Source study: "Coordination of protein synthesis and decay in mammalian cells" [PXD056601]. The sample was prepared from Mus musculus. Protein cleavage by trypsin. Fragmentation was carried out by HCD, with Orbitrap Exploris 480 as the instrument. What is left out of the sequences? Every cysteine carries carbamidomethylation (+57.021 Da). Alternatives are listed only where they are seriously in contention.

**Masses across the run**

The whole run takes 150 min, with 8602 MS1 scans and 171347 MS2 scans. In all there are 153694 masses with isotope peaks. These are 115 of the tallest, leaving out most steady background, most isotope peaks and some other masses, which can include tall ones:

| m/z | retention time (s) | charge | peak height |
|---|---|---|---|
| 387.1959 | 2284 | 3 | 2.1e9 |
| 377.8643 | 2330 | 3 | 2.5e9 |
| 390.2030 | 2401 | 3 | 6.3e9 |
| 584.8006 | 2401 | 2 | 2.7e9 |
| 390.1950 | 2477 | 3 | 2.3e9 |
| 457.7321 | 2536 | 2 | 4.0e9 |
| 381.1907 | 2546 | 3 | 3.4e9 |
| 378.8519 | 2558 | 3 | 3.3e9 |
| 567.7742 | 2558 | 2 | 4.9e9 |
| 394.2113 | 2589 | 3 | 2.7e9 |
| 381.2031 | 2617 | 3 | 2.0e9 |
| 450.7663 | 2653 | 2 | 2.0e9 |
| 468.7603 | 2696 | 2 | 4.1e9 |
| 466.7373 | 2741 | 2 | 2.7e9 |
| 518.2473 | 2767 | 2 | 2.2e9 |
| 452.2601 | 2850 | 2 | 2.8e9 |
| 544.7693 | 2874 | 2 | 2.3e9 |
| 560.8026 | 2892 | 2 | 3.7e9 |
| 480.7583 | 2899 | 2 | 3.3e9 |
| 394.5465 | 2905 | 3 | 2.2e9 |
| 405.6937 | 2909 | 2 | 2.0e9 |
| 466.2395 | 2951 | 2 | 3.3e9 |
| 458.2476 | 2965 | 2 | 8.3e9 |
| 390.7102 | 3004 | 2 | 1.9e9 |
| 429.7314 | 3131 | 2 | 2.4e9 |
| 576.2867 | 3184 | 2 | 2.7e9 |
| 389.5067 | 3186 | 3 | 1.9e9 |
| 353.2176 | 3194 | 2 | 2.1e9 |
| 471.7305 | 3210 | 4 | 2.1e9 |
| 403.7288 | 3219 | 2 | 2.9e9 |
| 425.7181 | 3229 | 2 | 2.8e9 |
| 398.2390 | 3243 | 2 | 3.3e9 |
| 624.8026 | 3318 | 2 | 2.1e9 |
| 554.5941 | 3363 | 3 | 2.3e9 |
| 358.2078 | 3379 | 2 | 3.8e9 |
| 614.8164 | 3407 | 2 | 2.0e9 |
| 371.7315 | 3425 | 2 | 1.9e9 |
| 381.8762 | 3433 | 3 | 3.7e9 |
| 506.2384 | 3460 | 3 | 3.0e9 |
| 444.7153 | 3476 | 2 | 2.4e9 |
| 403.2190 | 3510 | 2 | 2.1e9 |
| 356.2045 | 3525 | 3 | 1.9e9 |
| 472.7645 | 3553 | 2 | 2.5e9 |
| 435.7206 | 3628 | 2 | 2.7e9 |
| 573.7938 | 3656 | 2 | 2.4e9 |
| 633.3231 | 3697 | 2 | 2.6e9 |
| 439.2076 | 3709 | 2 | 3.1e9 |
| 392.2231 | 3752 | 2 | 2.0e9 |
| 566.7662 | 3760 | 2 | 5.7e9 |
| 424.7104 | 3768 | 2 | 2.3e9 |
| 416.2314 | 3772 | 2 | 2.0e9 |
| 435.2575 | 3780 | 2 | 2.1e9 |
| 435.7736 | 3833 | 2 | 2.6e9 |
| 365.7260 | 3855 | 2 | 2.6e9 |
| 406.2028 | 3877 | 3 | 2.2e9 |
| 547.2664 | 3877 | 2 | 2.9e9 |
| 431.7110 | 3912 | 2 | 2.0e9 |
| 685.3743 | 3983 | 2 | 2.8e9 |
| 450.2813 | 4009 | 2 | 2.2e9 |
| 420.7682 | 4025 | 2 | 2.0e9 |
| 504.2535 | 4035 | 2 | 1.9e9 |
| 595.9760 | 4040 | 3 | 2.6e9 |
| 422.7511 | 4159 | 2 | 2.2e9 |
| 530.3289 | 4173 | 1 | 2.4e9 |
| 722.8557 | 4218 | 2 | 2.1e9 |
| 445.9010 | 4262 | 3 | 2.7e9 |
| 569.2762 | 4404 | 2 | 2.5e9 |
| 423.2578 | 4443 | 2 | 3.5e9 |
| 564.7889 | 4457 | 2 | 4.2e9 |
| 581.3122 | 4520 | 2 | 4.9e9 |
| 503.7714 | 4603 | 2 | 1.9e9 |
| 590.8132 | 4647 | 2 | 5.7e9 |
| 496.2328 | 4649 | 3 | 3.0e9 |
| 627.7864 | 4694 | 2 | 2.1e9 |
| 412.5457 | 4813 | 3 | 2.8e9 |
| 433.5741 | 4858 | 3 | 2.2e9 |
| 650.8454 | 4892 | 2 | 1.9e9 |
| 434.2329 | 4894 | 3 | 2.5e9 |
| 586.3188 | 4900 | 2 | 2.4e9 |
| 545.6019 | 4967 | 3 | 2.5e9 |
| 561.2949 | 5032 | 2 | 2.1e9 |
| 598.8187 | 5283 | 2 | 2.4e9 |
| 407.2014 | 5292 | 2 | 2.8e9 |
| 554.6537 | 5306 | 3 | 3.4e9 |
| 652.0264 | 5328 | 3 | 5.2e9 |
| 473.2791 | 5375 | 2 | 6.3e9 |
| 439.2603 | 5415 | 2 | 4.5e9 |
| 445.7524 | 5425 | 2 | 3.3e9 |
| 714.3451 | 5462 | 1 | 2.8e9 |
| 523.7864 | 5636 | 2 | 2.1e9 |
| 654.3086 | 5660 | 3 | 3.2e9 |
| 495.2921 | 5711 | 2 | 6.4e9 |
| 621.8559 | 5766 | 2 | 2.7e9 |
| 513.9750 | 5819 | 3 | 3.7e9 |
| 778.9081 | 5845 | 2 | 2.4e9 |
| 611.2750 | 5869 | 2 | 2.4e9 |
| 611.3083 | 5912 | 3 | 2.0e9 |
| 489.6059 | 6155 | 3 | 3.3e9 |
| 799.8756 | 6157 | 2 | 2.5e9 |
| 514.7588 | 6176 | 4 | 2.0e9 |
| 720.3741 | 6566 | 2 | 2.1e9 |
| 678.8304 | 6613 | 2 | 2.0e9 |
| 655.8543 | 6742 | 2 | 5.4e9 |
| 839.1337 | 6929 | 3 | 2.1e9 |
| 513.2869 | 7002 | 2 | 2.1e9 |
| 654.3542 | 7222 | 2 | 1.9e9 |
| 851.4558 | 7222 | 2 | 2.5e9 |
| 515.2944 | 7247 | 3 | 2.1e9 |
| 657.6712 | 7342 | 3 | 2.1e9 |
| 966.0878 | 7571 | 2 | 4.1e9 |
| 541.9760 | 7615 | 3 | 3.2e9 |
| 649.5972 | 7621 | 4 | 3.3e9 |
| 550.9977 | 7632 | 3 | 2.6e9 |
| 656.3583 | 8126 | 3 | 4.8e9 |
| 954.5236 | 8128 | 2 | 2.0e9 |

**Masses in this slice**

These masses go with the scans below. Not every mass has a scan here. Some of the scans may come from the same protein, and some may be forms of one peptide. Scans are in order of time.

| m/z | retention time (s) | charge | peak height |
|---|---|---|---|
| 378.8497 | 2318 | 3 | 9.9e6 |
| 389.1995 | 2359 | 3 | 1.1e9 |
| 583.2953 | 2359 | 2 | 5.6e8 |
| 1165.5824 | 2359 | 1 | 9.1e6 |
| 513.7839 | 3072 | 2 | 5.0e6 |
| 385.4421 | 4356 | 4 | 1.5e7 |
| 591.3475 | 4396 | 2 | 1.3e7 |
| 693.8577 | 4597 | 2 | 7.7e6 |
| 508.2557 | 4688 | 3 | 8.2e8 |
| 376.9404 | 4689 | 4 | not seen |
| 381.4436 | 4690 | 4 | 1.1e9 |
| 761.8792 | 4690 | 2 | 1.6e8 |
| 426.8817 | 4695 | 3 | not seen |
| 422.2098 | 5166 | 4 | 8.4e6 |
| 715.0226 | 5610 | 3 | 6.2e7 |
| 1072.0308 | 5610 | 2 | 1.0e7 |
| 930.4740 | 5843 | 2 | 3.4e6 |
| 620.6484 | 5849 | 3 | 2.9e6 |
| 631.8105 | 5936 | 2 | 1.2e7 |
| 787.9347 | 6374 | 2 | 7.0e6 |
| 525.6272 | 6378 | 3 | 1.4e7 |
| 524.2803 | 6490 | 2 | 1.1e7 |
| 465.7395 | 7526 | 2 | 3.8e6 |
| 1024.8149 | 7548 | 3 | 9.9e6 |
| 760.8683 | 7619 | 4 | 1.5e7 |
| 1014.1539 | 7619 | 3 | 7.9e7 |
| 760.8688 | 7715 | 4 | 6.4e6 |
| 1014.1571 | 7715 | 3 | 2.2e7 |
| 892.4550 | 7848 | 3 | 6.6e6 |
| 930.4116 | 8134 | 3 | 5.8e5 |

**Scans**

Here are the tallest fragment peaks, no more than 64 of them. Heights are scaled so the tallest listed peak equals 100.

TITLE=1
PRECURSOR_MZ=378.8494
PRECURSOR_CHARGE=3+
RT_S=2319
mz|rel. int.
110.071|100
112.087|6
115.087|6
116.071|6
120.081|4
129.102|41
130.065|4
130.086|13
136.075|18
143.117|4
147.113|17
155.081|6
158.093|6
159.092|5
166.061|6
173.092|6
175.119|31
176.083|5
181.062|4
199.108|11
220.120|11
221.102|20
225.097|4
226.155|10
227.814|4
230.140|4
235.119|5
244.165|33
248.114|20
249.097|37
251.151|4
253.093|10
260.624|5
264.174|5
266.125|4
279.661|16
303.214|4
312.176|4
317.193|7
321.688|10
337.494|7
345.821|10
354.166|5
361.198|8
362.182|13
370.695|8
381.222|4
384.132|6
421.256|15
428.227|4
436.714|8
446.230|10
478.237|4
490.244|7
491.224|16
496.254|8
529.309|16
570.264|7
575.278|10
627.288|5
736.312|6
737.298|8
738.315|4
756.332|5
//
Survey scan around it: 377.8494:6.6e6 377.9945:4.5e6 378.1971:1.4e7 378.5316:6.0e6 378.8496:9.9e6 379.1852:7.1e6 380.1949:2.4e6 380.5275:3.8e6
Proposed sequence: QHLEMDHPK
Estimated confidence: near certain
Annotated peaks:
110.071	imm H
129.102	y1-H2O
130.086	y1-NH3
147.113	y1
225.097	DH-CO internal
226.155	y2-H2O
235.119	HP internal
244.165	y2
248.114	b2-H2O
249.097	b2-NH3
251.151	HL internal
253.093	DH internal
266.125	b2
361.198	b3-H2O
362.182	b3-NH3
381.222	y3
384.132	MDH internal
478.237	y4-H2O
490.244	b4-H2O
491.224	b4-NH3
496.254	y4
627.288	y5
736.312	b6-H2O
737.298	b6-NH3
738.315	y6-H2O
756.332	y6

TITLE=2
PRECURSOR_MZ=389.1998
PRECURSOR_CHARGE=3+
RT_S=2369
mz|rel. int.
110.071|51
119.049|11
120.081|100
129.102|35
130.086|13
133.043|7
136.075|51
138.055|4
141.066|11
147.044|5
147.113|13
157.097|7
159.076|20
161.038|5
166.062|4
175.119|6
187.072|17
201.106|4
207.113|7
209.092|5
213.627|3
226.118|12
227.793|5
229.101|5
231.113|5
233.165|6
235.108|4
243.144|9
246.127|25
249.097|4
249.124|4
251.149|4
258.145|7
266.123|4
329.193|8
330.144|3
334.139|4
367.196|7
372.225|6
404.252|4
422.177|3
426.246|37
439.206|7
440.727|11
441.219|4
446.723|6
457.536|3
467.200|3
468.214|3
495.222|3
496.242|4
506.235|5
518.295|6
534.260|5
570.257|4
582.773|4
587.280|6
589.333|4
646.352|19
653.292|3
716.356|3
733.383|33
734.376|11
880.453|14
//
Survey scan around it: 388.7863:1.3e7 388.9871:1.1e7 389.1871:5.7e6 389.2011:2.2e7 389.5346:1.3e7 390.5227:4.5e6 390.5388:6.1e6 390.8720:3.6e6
Proposed sequence: VGEFSGANKEK
Estimated confidence: near certain
Annotated peaks:
120.081	imm F
129.102	a2
130.086	y1-NH3
147.113	y1
157.097	b2
258.145	a3
330.144	SGAN internal
334.139	GEF internal
367.196	y7 2+
404.252	y3
440.727	y8 2+
496.242	y9-H2O 2+
518.295	y4
589.333	y5
646.352	y6
716.356	y7-NH3
733.383	y7
880.453	y8

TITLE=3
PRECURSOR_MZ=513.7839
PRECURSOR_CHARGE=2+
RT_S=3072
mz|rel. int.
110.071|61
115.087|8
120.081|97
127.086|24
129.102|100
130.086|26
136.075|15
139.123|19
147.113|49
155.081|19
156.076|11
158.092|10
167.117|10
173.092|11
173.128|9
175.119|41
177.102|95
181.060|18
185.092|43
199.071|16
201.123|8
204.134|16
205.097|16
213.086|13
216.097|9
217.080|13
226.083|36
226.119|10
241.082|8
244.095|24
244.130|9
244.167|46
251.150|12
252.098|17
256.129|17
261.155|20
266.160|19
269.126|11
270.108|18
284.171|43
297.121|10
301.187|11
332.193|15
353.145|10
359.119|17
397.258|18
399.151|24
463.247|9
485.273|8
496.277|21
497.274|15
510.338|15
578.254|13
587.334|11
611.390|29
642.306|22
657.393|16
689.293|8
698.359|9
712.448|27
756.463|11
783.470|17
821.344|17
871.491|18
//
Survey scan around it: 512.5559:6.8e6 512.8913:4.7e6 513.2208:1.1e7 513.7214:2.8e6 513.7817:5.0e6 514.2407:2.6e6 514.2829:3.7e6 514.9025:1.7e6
Proposed sequence: ENATTLLHK
Estimated confidence: near certain
Annotated peaks:
110.071	imm H
129.102	y1-H2O
130.086	y1-NH3
147.113	y1
216.097	a2
226.083	b2-H2O
244.095	b2
266.160	y2-H2O
284.171	y2
297.121	b3-H2O
397.258	y3
399.151	b4-NH3
510.338	y4
611.390	y5
712.448	y6
783.470	y7

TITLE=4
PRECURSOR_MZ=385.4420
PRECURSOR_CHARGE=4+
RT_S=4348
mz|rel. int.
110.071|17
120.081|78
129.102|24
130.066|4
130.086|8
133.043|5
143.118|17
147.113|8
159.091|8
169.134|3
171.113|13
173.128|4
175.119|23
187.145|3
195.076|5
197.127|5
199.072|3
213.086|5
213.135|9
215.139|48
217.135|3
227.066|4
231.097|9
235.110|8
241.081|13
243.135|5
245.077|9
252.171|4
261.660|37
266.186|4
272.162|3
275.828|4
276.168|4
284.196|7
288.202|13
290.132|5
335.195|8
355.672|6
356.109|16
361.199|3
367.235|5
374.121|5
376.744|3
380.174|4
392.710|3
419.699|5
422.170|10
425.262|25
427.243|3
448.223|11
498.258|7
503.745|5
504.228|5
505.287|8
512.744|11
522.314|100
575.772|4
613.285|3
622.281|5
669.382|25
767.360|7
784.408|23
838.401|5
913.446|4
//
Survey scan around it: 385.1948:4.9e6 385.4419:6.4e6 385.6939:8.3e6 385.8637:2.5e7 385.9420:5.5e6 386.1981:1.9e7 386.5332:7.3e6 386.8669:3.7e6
Proposed sequence: M[Oxidation]IKPFFHSLCDK
Estimated confidence: very likely
Annotated peaks:
110.071	imm H
120.081	imm F
129.102	y1-H2O
130.086	y1-NH3
133.043	imm C(cam)
147.113	y1
197.127	b2-CH4SO
380.174	y6 2+
422.170	y3
575.772	y9 2+
622.281	y5
Likely also present: IEEDFPHIR, charge 3, m/z 385.86; its peaks: y1 175.119, b2 243.135, y2 288.202, y3 425.262, y4 522.314, y5 669.382, y6 784.408, y7 913.446

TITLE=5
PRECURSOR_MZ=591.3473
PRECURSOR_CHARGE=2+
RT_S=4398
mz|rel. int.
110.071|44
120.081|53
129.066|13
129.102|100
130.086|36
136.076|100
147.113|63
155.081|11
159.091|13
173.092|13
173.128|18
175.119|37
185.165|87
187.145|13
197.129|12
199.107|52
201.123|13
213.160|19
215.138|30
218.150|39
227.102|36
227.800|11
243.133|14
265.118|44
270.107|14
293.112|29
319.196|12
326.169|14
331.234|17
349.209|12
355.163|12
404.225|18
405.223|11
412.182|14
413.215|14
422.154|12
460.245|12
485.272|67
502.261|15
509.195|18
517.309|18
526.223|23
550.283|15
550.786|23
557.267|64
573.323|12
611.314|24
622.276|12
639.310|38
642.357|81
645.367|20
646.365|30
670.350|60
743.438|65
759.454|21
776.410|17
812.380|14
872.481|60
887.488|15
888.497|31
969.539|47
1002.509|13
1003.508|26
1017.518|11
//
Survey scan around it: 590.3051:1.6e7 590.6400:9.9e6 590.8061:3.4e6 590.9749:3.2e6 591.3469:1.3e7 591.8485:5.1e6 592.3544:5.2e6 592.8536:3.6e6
Proposed sequence: IVPEGQNILAK
Estimated confidence: near certain
Annotated peaks:
129.102	y1-H2O
130.086	y1-NH3
147.113	y1
185.165	a2
201.123	y2-NH3
213.160	b2
218.150	y2
326.169	VPE internal
331.234	y3
412.182	PEGQ internal
413.215	GQNI internal
485.272	y9 2+
526.223	PEGQN internal
639.310	PEGQNI internal
743.438	y7
872.481	y8
969.539	y9
Likely also present: YEELQITAGR, charge 2, m/z 590.30; its peaks: y1 175.119, b2 293.112, y4 404.225, b3 422.154, y5 517.309, y6 645.367, y8 887.488

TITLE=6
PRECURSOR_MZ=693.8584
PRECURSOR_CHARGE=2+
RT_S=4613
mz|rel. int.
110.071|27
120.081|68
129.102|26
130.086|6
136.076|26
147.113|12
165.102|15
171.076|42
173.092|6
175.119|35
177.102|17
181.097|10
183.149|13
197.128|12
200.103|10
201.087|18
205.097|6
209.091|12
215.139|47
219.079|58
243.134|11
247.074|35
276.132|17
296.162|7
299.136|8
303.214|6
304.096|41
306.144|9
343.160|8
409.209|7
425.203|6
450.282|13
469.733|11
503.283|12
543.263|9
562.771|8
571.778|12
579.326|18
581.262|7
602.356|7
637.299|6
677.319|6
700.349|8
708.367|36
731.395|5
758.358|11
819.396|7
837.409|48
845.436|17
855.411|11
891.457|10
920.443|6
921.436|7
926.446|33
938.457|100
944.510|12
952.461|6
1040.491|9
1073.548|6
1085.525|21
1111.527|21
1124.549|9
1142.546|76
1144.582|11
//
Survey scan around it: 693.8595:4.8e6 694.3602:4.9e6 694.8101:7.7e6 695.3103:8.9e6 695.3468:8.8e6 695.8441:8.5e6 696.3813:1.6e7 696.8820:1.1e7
Proposed sequence: EIAEVNEVNLEK
Estimated confidence: very likely
Annotated peaks:
129.102	y1-H2O
130.086	y1-NH3
147.113	y1
215.139	a2
243.134	b2
296.162	b3-H2O
425.203	b4-H2O
503.283	y4
602.356	y5
731.395	y6
845.436	y7
944.510	y8
1073.548	y9
1144.582	y10
Likely also present: DMGFTEEEFKR, charge 2, m/z 694.81; its peaks: y1 175.119, b2 247.074, y2 303.214, b3 304.096, y3 450.282, y4 579.326, y5 708.367, y6 837.409, y7 938.457, y8 1085.525, y9 1142.546

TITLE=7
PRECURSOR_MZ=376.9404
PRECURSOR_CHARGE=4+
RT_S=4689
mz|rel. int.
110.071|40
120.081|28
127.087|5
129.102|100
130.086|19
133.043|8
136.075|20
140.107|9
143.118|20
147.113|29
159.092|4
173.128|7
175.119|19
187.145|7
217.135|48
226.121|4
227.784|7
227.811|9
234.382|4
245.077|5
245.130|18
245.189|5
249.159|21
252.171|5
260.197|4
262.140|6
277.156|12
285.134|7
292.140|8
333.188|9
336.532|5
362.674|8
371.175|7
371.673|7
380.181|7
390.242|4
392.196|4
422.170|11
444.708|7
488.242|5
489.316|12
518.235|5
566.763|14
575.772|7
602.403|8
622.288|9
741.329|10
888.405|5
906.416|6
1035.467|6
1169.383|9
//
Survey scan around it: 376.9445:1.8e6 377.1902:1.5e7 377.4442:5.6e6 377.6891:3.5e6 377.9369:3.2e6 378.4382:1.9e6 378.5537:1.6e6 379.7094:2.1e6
Proposed sequence: no confident match

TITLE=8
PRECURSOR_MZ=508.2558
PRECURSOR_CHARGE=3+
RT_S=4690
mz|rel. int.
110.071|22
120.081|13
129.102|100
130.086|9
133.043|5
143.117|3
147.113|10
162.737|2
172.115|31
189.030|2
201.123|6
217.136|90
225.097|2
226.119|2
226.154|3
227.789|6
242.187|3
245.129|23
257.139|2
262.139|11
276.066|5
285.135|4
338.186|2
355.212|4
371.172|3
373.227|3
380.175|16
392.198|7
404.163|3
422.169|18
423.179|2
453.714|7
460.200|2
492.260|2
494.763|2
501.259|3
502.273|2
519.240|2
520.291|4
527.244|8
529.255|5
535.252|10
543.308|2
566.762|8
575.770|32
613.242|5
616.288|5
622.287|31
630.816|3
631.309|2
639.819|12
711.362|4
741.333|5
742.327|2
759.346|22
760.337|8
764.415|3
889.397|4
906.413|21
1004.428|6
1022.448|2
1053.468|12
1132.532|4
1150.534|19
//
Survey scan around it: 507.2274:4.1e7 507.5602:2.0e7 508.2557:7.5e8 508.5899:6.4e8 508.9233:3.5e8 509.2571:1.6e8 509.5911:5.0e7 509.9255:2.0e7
Against scan 4, this peptide measures about 15.99 Da lighter. The peaks in common include scan 4's y1, y3, y5, y6 2+ and y9 2+.
Proposed sequence: MIKPFFHSLCDK
Estimated confidence: near certain
Annotated peaks:
110.071	imm H
120.081	imm F
129.102	y1-H2O
130.086	y1-NH3
133.043	imm C(cam)
147.113	y1
201.123	SL internal
217.136	a2
225.097	HS internal
226.154	KP internal
242.187	IK internal
245.129	b2
257.139	FH-CO internal
262.139	y2
276.066	CD internal
285.135	FH internal
355.212	b3-H2O
371.172	y6-H2O 2+
373.227	b3
380.175	y6 2+
392.198	PFF internal
404.163	y3-H2O
422.169	y3
453.714	y7 2+
520.291	KPFF internal
527.244	y8 2+
529.255	PFFH internal
535.252	y4
566.762	y9-H2O 2+
575.770	y9 2+
616.288	PFFHS internal
622.287	y5
630.816	y10-H2O 2+
631.309	b10 2+
639.819	y10 2+
741.333	y6-H2O
759.346	y6
764.415	b6
906.413	y7
1132.532	y9-H2O
1150.534	y9

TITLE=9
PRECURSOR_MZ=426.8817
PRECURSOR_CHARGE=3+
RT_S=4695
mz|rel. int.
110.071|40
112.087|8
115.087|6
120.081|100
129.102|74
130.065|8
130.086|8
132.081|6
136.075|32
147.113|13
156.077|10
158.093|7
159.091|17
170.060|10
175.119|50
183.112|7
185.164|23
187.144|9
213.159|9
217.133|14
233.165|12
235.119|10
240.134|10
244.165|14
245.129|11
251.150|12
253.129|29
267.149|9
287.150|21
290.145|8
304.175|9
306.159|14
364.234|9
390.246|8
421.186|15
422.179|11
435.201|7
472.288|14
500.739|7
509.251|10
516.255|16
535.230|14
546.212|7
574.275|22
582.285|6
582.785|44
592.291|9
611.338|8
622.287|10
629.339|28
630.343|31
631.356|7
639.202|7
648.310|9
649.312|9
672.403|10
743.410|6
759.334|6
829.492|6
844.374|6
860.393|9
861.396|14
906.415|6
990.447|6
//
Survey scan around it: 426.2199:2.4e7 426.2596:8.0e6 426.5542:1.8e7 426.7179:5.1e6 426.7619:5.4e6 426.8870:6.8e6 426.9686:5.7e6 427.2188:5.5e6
Relative to scan 8, the neutral mass is about 244.12 Da lighter. Recurring here: that scan's y1, y5, y6 and y7. Shifted by that mass, divided by the ion's charge: scan 8's b10 2+ to 509.251 (b8 2+ here).
Proposed sequence: KPFFHSLCDK
Estimated confidence: likely
Annotated peaks:
110.071	imm H
120.081	imm F
129.102	y1-H2O
130.086	y1-NH3
147.113	y1
500.739	b8-NH3 2+
509.251	b8 2+
622.287	y5
759.334	y6
906.415	y7

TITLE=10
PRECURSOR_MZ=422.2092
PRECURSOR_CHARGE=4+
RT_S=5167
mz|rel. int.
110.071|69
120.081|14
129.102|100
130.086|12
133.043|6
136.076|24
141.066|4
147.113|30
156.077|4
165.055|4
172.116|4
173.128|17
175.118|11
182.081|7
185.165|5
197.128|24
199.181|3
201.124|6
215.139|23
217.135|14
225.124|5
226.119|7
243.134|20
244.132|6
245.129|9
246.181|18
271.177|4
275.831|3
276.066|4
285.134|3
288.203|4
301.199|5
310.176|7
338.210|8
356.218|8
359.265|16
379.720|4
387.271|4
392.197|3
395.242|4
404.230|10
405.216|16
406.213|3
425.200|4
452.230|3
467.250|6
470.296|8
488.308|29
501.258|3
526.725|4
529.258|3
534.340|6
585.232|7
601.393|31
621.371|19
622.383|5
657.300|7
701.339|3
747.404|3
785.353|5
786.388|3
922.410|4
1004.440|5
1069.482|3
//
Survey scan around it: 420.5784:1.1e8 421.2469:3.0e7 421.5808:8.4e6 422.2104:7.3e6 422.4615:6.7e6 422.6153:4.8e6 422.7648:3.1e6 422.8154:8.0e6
Against scan 8, this peptide measures about 163.06 Da heavier. Shared peaks include scan 8's b2. Moved by the same mass: scan 8's y1 to 310.176 (y2 here), y2 to 425.200 (y3 here), y3 to 585.232 (y4 here), y5 to 785.353 (y6 here), y6 to 922.410 (y7 here).
Proposed sequence: MIKPFFHSLCDKY
Estimated confidence: near certain
Annotated peaks:
110.071	imm H
120.081	imm F
133.043	imm C(cam)
136.076	imm Y
182.081	y1
217.135	a2
245.129	b2
310.176	y2
392.197	PFF internal
425.200	y3
526.725	y8-NH3 2+
529.258	PFFH internal
585.232	y4
657.300	y10 2+
747.404	b6-NH3
785.353	y6
922.410	y7
1069.482	y8

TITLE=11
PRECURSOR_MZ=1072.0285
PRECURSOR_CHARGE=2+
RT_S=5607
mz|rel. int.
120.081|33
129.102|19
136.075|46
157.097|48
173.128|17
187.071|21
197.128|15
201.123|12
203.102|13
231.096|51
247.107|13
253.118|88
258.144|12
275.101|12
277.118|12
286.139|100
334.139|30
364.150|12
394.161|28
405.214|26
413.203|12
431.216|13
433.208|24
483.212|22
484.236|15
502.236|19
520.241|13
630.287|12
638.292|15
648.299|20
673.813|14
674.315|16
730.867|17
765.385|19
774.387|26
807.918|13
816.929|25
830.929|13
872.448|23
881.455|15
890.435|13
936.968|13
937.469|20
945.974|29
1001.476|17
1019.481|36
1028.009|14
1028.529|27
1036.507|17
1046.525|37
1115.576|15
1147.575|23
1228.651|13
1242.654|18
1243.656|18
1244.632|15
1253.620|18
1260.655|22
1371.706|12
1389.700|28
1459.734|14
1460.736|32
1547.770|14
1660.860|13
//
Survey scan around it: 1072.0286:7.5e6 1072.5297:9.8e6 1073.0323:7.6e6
Proposed sequence: VGEFSGANKEKLEASITEYA
Estimated confidence: near certain
Annotated peaks:
120.081	imm F
129.102	a2
136.075	imm Y
157.097	b2
173.128	SI-CO internal
187.071	GE internal
201.123	SI internal
203.102	TE-CO internal
231.096	TE internal
253.118	y2
258.144	a3
277.118	EF internal
286.139	b3
334.139	GEF internal
364.150	y3-H2O
394.161	TEY internal
405.214	a4
431.216	SITE internal
433.208	b4
483.212	y4
520.241	b5
630.287	b7-H2O
648.299	b7
730.867	b14 2+
765.385	b15-H2O 2+
774.387	b15 2+
830.929	b16 2+
872.448	b17-H2O 2+
881.455	b17 2+
890.435	b9
936.968	b18-H2O 2+
937.469	b18-NH3 2+
945.974	b18 2+
1001.476	b10-H2O
1019.481	b10
1147.575	b11
1242.654	b12-H2O
1243.656	b12-H2O isotope
1253.620	y11
1260.655	b12
1389.700	b13
1460.736	b14
1547.770	b15
1660.860	b16

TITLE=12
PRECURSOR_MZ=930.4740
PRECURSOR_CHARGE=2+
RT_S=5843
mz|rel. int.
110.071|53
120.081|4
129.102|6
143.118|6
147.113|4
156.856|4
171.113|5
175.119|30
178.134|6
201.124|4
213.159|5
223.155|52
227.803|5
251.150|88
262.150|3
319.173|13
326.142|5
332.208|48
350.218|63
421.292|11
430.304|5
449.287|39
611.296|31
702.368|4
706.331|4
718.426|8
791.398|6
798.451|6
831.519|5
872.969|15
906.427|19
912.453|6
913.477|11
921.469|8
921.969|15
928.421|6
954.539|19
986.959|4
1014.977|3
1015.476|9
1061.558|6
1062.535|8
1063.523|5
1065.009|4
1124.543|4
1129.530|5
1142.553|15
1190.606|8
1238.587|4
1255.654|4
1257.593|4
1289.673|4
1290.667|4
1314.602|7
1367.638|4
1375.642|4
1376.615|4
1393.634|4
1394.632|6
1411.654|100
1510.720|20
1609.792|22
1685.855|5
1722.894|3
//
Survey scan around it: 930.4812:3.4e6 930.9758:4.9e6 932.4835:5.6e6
Proposed sequence: HLVVPGDTITTDTGFMR
Estimated confidence: very likely
Annotated peaks:
110.071	imm H
120.081	imm F
175.119	y1
213.159	LV internal
223.155	a2
251.150	b2
332.208	b3-H2O
350.218	b3
421.292	a4
449.287	b4
611.296	y5
706.331	y13 2+
921.469	precursor-H2O 2+
921.969	precursor-H2O 2+ isotope
928.421	y8
1124.543	y10-H2O
1142.553	y10
1257.593	y11
1314.602	y12
1393.634	y13-H2O
1394.632	y13-NH3
1411.654	y13
1510.720	y14
1609.792	y15
1722.894	y16

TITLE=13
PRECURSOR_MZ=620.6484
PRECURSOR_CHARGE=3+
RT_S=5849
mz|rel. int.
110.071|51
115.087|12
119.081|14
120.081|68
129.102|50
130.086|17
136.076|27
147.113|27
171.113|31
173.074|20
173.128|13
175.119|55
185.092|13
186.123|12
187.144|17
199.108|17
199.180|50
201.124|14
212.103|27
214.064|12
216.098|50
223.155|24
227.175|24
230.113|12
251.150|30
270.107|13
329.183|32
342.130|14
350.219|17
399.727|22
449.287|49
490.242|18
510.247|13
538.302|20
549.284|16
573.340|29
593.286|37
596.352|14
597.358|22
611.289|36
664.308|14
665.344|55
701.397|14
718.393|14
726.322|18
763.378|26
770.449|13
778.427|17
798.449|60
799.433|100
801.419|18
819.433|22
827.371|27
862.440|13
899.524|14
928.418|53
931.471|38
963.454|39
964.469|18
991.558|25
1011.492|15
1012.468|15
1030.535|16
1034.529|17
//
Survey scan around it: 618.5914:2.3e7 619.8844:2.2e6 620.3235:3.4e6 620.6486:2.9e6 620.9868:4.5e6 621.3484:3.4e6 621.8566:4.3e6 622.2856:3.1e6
The same neutral mass as scan 12, at another charge and at about the same time. Recurring here: that scan's b2, b3, b4, y1, y5 and y8.
Proposed sequence: HLVVPGDTITTDTGFMR
Estimated confidence: near certain
Annotated peaks:
110.071	imm H
120.081	imm F
175.119	y1
223.155	a2
251.150	b2
270.107	PGD internal
350.219	b3
449.287	b4
510.247	y4
593.286	y5-H2O
611.289	y5
718.393	b7
726.322	y6
801.419	b8-H2O
819.433	b8
827.371	y7
928.418	y8

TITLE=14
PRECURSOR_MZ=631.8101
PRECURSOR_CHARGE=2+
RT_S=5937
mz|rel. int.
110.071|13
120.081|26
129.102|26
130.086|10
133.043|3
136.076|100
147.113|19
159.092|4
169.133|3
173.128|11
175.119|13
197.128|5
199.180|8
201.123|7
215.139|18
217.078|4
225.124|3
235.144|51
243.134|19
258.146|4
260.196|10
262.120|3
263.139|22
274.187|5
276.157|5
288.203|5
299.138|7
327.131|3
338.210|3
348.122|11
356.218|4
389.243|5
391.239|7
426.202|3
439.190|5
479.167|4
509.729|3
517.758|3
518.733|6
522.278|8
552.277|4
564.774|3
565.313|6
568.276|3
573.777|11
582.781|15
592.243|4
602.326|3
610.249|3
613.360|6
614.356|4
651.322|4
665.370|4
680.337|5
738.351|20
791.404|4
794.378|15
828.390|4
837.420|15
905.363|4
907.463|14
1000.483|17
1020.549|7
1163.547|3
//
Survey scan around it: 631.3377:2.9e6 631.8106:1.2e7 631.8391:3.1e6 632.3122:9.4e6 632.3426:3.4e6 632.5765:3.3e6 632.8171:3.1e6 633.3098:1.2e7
Proposed sequence: VYYVSEMMLK
Estimated confidence: near certain
Annotated peaks:
129.102	y1-H2O
130.086	y1-NH3
136.076	imm Y
147.113	y1
235.144	a2
260.196	y2
263.139	b2
299.138	YY-CO internal
327.131	YY internal
348.122	SEM internal
391.239	y3
426.202	b3
522.278	y4
651.322	y5
738.351	y6
837.420	y7
1000.483	y8
1163.547	y9
Likely also present: ELLLNDNYLR, charge 2, m/z 631.84; its peaks: y1 175.119, b2 243.134, y2 288.203, b3 356.218, y4 565.313, y5 680.337, y6 794.378, y7 907.463, y8 1020.549

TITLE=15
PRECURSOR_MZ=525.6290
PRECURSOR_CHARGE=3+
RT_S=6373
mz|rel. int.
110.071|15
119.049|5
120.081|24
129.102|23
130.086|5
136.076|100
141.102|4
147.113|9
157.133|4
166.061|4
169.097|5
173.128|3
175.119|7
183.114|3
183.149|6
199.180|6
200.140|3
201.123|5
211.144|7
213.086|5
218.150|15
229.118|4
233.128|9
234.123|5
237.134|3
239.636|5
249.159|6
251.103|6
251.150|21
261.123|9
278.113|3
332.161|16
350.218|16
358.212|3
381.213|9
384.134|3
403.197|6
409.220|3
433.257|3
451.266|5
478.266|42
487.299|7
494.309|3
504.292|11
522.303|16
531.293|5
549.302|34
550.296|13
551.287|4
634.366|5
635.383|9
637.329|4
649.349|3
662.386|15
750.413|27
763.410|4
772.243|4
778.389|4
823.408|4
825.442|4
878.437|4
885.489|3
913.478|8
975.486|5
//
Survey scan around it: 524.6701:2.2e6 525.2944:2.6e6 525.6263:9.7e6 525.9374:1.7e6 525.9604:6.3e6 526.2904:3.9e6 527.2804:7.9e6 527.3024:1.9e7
Proposed sequence: LHVTALDYLAPYAK
Estimated confidence: very likely
Annotated peaks:
110.071	imm H
129.102	y1-H2O
130.086	y1-NH3
136.076	imm Y
141.102	AP-CO internal
147.113	y1
169.097	AP internal
200.140	y2-H2O
201.123	y2-NH3
218.150	y2
229.118	LD internal
233.128	PY-CO internal
237.134	HV internal
239.636	y4 2+
251.150	b2
261.123	PY internal
332.161	APY internal
350.218	b3
381.213	y3
403.197	APYA internal
409.220	y11 3+
433.257	b4-H2O
451.266	b4
478.266	y4
494.309	a5
504.292	b5-H2O
522.303	b5
549.302	y5
635.383	b6
662.386	y6
750.413	b7
825.442	y7
913.478	b8

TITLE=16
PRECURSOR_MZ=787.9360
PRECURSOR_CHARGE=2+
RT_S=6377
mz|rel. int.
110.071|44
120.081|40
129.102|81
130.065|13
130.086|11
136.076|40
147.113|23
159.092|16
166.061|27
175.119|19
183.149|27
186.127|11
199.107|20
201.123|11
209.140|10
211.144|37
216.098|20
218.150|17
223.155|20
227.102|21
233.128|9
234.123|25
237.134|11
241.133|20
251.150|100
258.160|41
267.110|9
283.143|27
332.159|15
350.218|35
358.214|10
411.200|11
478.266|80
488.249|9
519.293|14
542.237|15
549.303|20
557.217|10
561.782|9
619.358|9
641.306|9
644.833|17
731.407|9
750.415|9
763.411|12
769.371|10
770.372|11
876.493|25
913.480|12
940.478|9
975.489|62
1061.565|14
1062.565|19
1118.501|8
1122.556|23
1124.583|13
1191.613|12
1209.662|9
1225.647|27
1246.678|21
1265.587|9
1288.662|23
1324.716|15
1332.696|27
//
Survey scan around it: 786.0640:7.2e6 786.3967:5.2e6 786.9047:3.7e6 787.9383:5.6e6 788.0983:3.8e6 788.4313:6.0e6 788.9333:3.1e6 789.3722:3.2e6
The same neutral mass as scan 15, in a different charge state and at about the same time. Recurring here: scan 15's b2, b3, b7, b8, y1, y2, y4 and y5.
Proposed sequence: LHVTALDYLAPYAK
Estimated confidence: very likely
Annotated peaks:
110.071	imm H
129.102	y1-H2O
130.086	y1-NH3
136.076	imm Y
147.113	y1
201.123	y2-NH3
218.150	y2
223.155	a2
251.150	b2
332.159	APY internal
350.218	b3
478.266	y4
549.303	y5
750.415	b7
913.480	b8
940.478	y8
1225.647	y11
1324.716	y12

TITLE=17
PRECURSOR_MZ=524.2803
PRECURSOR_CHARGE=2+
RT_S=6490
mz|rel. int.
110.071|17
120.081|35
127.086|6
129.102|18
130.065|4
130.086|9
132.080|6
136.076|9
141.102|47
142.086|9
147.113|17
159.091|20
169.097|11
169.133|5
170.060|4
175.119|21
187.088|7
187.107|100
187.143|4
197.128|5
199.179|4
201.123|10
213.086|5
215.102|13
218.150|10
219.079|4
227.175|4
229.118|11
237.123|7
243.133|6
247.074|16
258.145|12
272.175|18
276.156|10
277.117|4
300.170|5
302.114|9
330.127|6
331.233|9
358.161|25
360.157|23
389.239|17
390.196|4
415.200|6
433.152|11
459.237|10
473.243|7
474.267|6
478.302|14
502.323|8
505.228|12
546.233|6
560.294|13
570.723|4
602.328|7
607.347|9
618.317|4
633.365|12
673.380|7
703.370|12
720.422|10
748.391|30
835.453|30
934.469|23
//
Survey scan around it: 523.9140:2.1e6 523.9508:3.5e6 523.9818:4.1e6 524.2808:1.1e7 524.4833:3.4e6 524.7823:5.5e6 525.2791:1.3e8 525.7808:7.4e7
Proposed sequence: IWDMLLEK
Estimated confidence: near certain
Annotated peaks:
129.102	y1-H2O
130.086	y1-NH3
147.113	y1
159.091	imm W
258.145	y2-H2O
272.175	a2
276.156	y2
300.170	b2
360.157	DML internal
389.239	y3
415.200	b3
433.152	WDM internal
473.243	DMLL internal
502.323	y4
546.233	b4
633.365	y5
748.391	y6
934.469	y7
Likely also present: DVDLEFLAK, charge 2, m/z 525.28; its peaks: b2 215.102, y2 218.150, b3 330.127, y3 331.233, y4 478.302, y5 607.347, y7 835.453

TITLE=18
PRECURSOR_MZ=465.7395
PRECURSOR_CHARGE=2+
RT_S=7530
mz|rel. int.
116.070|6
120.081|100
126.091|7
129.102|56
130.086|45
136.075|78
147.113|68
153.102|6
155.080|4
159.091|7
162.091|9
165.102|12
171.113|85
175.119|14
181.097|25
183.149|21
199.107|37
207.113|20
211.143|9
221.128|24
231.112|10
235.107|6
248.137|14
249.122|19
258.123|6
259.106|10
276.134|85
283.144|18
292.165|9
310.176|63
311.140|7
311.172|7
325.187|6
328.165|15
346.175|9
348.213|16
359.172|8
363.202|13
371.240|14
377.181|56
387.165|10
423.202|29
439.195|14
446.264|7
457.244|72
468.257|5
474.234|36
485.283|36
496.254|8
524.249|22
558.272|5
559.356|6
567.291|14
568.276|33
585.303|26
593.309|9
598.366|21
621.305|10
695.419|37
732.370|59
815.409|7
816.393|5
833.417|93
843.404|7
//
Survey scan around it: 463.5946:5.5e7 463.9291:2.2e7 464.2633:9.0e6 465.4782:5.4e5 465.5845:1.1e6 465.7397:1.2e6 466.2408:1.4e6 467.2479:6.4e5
Proposed sequence: PTFQFYK
Estimated confidence: near certain
Annotated peaks:
120.081	imm F
129.102	y1-H2O
130.086	y1-NH3
136.075	imm Y
147.113	y1
171.113	a2
181.097	b2-H2O
199.107	b2
221.128	TF-CO internal
231.112	TF-H2O internal
248.137	FQ-CO internal
249.122	TF internal
276.134	FQ internal
283.144	FY-CO internal
292.165	y2-H2O
310.176	y2
311.140	FY internal
328.165	b3-H2O
346.175	b3
359.172	TFQ-H2O internal
377.181	TFQ internal
423.202	FQF internal
439.195	QFY internal
457.244	y3
474.234	b4
524.249	TFQF internal
567.291	y4-H2O
568.276	y4-NH3
585.303	y4
593.309	a5
621.305	b5
732.370	y5
815.409	y6-H2O
816.393	y6-NH3
833.417	y6

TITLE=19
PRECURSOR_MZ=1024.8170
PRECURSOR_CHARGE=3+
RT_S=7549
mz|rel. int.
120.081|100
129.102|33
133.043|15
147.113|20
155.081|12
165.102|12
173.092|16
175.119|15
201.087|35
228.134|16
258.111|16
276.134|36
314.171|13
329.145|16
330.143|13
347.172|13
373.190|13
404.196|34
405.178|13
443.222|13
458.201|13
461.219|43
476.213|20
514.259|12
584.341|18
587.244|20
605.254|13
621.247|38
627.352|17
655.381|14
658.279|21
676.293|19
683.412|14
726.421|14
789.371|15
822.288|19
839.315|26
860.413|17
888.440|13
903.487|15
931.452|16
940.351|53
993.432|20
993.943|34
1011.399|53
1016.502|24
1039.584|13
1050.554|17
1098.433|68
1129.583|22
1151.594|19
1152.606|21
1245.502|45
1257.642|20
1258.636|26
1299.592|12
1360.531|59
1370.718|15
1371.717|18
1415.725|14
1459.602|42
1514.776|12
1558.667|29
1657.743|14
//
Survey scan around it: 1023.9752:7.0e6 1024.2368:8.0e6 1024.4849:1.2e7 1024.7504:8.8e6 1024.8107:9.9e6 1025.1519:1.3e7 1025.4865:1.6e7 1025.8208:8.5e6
Proposed sequence: EAFQEALAAAGDKLVVVDFSATW[Dioxidation]CGPCK
Estimated confidence: very likely
Annotated peaks:
120.081	imm F
129.102	y1-H2O
133.043	imm C(cam)
147.113	y1
155.081	GP internal
173.092	a2
201.087	b2
276.134	FQ internal
314.171	EAL internal
329.145	QEA internal
330.143	b3-H2O
347.172	AFQ internal
404.196	y3
405.178	FQE internal
458.201	b4-H2O
461.219	y4
476.213	b4
587.244	b5-H2O
605.254	b5
621.247	y5
658.279	b6-H2O
676.293	b6
789.371	b7
822.288	y6-NH3
839.315	y6
860.413	b8
931.452	b9
1011.399	y8
1098.433	y9
1245.502	y10
1360.531	y11
1415.725	b14
1459.602	y12
1514.776	b15
1558.667	y13
1657.743	y14

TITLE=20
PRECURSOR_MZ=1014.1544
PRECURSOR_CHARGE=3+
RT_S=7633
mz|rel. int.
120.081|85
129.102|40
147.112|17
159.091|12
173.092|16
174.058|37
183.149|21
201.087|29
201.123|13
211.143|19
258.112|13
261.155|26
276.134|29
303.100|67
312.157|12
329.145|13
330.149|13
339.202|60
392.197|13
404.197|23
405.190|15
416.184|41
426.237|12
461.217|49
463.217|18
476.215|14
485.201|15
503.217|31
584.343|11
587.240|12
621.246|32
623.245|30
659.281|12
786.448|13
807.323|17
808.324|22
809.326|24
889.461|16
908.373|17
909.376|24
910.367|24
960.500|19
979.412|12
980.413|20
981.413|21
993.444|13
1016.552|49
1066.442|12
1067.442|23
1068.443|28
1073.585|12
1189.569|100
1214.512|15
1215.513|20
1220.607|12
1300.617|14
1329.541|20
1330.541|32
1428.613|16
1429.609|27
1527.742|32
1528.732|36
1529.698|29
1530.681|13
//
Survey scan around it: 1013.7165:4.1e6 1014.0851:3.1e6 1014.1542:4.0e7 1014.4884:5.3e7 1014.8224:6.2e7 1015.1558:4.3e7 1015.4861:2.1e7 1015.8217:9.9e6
Relative to scan 19, the neutral mass is about 31.99 Da lighter. The peaks in common include scan 19's b2, b4, y1, y3, y4 and y5. Shifted by that mass: that scan's y6 to 807.323, y8 to 979.412, y9 to 1066.442.
Proposed sequence: EAFQEALAAAGDKLVVVDFSATWCGPCK
Estimated confidence: very likely
Annotated peaks:
120.081	imm F
129.102	y1-H2O
147.112	y1
159.091	imm W
173.092	a2
201.087	b2
329.145	QEA internal
404.197	y3
461.217	y4
476.215	b4
587.240	b5-H2O
621.246	y5
807.323	y6
908.373	y7
979.412	y8
1066.442	y9

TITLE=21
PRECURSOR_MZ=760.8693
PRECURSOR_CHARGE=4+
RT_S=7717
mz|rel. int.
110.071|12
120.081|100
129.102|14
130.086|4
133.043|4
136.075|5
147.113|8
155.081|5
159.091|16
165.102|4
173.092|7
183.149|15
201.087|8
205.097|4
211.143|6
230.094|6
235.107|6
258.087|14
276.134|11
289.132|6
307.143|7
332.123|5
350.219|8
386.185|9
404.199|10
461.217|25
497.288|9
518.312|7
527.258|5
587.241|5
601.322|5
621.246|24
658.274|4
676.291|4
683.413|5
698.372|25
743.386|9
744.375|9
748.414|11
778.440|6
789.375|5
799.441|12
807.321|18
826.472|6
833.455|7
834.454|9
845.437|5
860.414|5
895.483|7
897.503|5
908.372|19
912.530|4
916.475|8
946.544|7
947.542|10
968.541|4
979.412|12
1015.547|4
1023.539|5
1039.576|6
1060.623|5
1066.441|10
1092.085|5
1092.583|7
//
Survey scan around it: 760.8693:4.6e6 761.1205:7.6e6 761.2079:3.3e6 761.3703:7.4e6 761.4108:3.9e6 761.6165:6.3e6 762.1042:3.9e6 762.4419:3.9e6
The same neutral mass as scan 20, at another charge. The peaks in common include that scan's y1, y3, y4, y5, y6, y7, y8 and y9.
Proposed sequence: EAFQEALAAAGDKLVVVDFSATWCGPCK
Estimated confidence: very likely
Annotated peaks:
120.081	imm F
129.102	y1-H2O
130.086	y1-NH3
133.043	imm C(cam)
147.113	y1
155.081	GP internal
159.091	imm W
173.092	a2
201.087	b2
235.107	FS internal
276.134	FQ internal
289.132	y2-H2O
307.143	y2
386.185	y3-H2O
404.199	y3
461.217	y4
587.241	b5-H2O
621.246	y5
658.274	b6-H2O
676.291	b6
789.375	b7
807.321	y6
860.414	b8
908.372	y7
979.412	y8
1066.441	y9

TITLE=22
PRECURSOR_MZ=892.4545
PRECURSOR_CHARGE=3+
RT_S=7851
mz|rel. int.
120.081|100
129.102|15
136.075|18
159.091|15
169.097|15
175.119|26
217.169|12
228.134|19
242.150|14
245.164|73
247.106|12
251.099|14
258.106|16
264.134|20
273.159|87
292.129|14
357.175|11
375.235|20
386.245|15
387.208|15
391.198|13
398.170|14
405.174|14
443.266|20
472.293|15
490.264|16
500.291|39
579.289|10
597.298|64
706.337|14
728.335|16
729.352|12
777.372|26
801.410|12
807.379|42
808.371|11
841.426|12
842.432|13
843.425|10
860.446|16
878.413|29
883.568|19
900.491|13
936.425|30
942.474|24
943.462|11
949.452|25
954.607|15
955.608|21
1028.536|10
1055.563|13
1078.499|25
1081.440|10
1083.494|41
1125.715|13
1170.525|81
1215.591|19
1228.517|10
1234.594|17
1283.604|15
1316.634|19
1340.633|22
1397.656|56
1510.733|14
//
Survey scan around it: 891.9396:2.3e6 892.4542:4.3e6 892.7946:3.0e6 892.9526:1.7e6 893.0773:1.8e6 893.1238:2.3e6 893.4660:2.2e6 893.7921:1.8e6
Proposed sequence: QYVQLDLPAFALTCLTLMPHSEK
Estimated confidence: near certain
Annotated peaks:
120.081	imm F
129.102	y1-H2O
136.075	imm Y
264.134	a2
292.129	b2
357.175	QLD internal
391.198	b3
500.291	PAFAL internal
579.289	y5-H2O
597.298	y5
728.335	y6
729.352	b6-H2O
841.426	y7
842.432	b7-H2O
843.425	b7-NH3
860.446	b7
942.474	y8
1028.536	b9
1055.563	y9
1215.591	y10
1316.634	y11
Likely also present: EQFWPAVCEFFGVEATGEESSIR, charge 3, m/z 892.41; its peaks: y1 175.119, b2 258.106, y3 375.235, b3 405.174, y7 777.372, y10 1078.499, y12 1234.594

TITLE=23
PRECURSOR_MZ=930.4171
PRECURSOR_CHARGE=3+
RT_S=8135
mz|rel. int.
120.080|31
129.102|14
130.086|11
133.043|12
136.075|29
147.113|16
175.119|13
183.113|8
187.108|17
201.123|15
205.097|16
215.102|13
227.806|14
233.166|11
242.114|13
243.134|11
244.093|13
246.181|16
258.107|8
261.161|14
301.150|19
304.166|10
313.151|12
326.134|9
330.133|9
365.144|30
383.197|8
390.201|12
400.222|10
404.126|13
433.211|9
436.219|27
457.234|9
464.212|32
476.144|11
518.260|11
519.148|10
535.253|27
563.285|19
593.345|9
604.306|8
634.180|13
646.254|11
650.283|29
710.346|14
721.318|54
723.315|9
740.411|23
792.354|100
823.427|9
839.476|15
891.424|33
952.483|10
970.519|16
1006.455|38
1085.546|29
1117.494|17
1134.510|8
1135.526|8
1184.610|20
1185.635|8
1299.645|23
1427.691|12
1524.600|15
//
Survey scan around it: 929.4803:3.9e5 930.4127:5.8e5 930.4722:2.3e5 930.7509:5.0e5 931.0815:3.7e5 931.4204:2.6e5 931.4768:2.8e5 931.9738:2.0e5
Proposed sequence: YSNVVFLEVDVDDCQDVAADCEVK
Estimated confidence: near certain
Annotated peaks:
120.080	imm F
129.102	y1-H2O
130.086	y1-NH3
133.043	imm C(cam)
136.075	imm Y
147.113	y1
187.108	VD-CO internal
215.102	VD internal
233.166	FL-CO internal
243.134	LE internal
244.093	QD internal
246.181	y2
258.107	AAD internal
261.161	FL internal
301.150	SNV internal
365.144	b3
390.201	FLE internal
400.222	SNVV internal
404.126	DCQ internal
436.219	a4
464.212	b4
476.144	ADCE internal
519.148	DDCQ internal
535.253	y4
563.285	b5
650.283	y5
710.346	b6
721.318	y6
792.354	y7
823.427	b7
891.424	y8
952.483	b8
1006.455	y9
1117.494	y10-NH3
1134.510	y10
1524.600	y13
Likely also present: FGVEQDVDMVFASFIR, charge 2, m/z 930.45; its peaks: y1 175.119, b2 205.097, b3 304.166, b4 433.211, y5 593.345, y6 740.411, y7 839.476, y8 970.519, y9 1085.546, y10 1184.610, y11 1299.645, y12 1427.691

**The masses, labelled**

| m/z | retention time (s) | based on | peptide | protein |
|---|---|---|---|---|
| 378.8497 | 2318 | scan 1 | QHLEMDHPK | Kntc1 |
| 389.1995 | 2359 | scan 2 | VGEFSGANKEK | Txn |
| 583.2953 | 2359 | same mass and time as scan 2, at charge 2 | VGEFSGANKEK | Txn |
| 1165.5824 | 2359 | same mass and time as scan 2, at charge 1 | VGEFSGANKEK | Txn |
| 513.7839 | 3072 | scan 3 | ENATTLLHK | Kntc1 |
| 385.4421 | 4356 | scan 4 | M[Oxidation]IKPFFHSLCDK | Txn |
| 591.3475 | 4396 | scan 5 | IVPEGQNILAK | Kntc1 |
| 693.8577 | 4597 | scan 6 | EIAEVNEVNLEK | Kntc1 |
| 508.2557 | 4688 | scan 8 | MIKPFFHSLCDK | Txn |
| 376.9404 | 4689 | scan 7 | not assigned | - |
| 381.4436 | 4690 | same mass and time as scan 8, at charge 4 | MIKPFFHSLCDK | Txn |
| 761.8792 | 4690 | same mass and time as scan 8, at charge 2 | MIKPFFHSLCDK | Txn |
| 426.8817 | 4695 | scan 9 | KPFFHSLCDK (uncertain) | Txn, if the peptide is right |
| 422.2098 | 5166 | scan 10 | MIKPFFHSLCDKY | Txn |
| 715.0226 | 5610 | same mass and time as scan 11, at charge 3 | VGEFSGANKEKLEASITEYA | Txn |
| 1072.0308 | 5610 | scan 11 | VGEFSGANKEKLEASITEYA | Txn |
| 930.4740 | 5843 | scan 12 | HLVVPGDTITTDTGFMR | Exosc2 |
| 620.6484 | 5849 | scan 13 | HLVVPGDTITTDTGFMR | Exosc2 |
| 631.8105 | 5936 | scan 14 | VYYVSEMMLK | Nip7 |
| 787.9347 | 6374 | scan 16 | LHVTALDYLAPYAK | Nip7 |
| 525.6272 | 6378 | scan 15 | LHVTALDYLAPYAK | Nip7 |
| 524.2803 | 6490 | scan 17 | IWDMLLEK | Kntc1 |
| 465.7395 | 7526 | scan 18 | PTFQFYK | Txn (or a close relative) |
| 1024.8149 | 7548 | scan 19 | EAFQEALAAAGDKLVVVDFSATW[Dioxidation]CGPCK | Txn |
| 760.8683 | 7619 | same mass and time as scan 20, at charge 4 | EAFQEALAAAGDKLVVVDFSATWCGPCK | Txn |
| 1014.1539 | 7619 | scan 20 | EAFQEALAAAGDKLVVVDFSATWCGPCK | Txn |
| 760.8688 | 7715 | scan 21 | EAFQEALAAAGDKLVVVDFSATWCGPCK | Txn |
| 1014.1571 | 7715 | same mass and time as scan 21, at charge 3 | EAFQEALAAAGDKLVVVDFSATWCGPCK | Txn |
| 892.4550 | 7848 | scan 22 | QYVQLDLPAFALTCLTLMPHSEK | Kntc1 |
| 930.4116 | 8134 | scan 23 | YSNVVFLEVDVDDCQDVAADCEVK | Txn |

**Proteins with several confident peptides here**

- Scans 1, 3, 5, 6, 17 and 22: 6 peptides of Kinetochore-associated protein 1 (Kntc1, Q8C3Y4). These scans cover residues 616-626, 821-829, 1325-1333, 1802-1821 and 2064-2086 of its 2207 residues.
- Scans 2, 4, 8, 10, 11, 18, 19, 20, 21 and 23: 7 peptides of Thioredoxin (Txn, P10639). These scans cover residues 9-72, 75-81 and 86-105 of its 105 residues. 1 of the peptides could also come from a close relative. Scan 9 may belong here too.
- Scans 14, 15 and 16: 2 peptides of 60S ribosome subunit biogenesis protein NIP7 homolog (Nip7, Q9CXK8). These scans cover residues 44-53 and 81-94 of its 180 residues.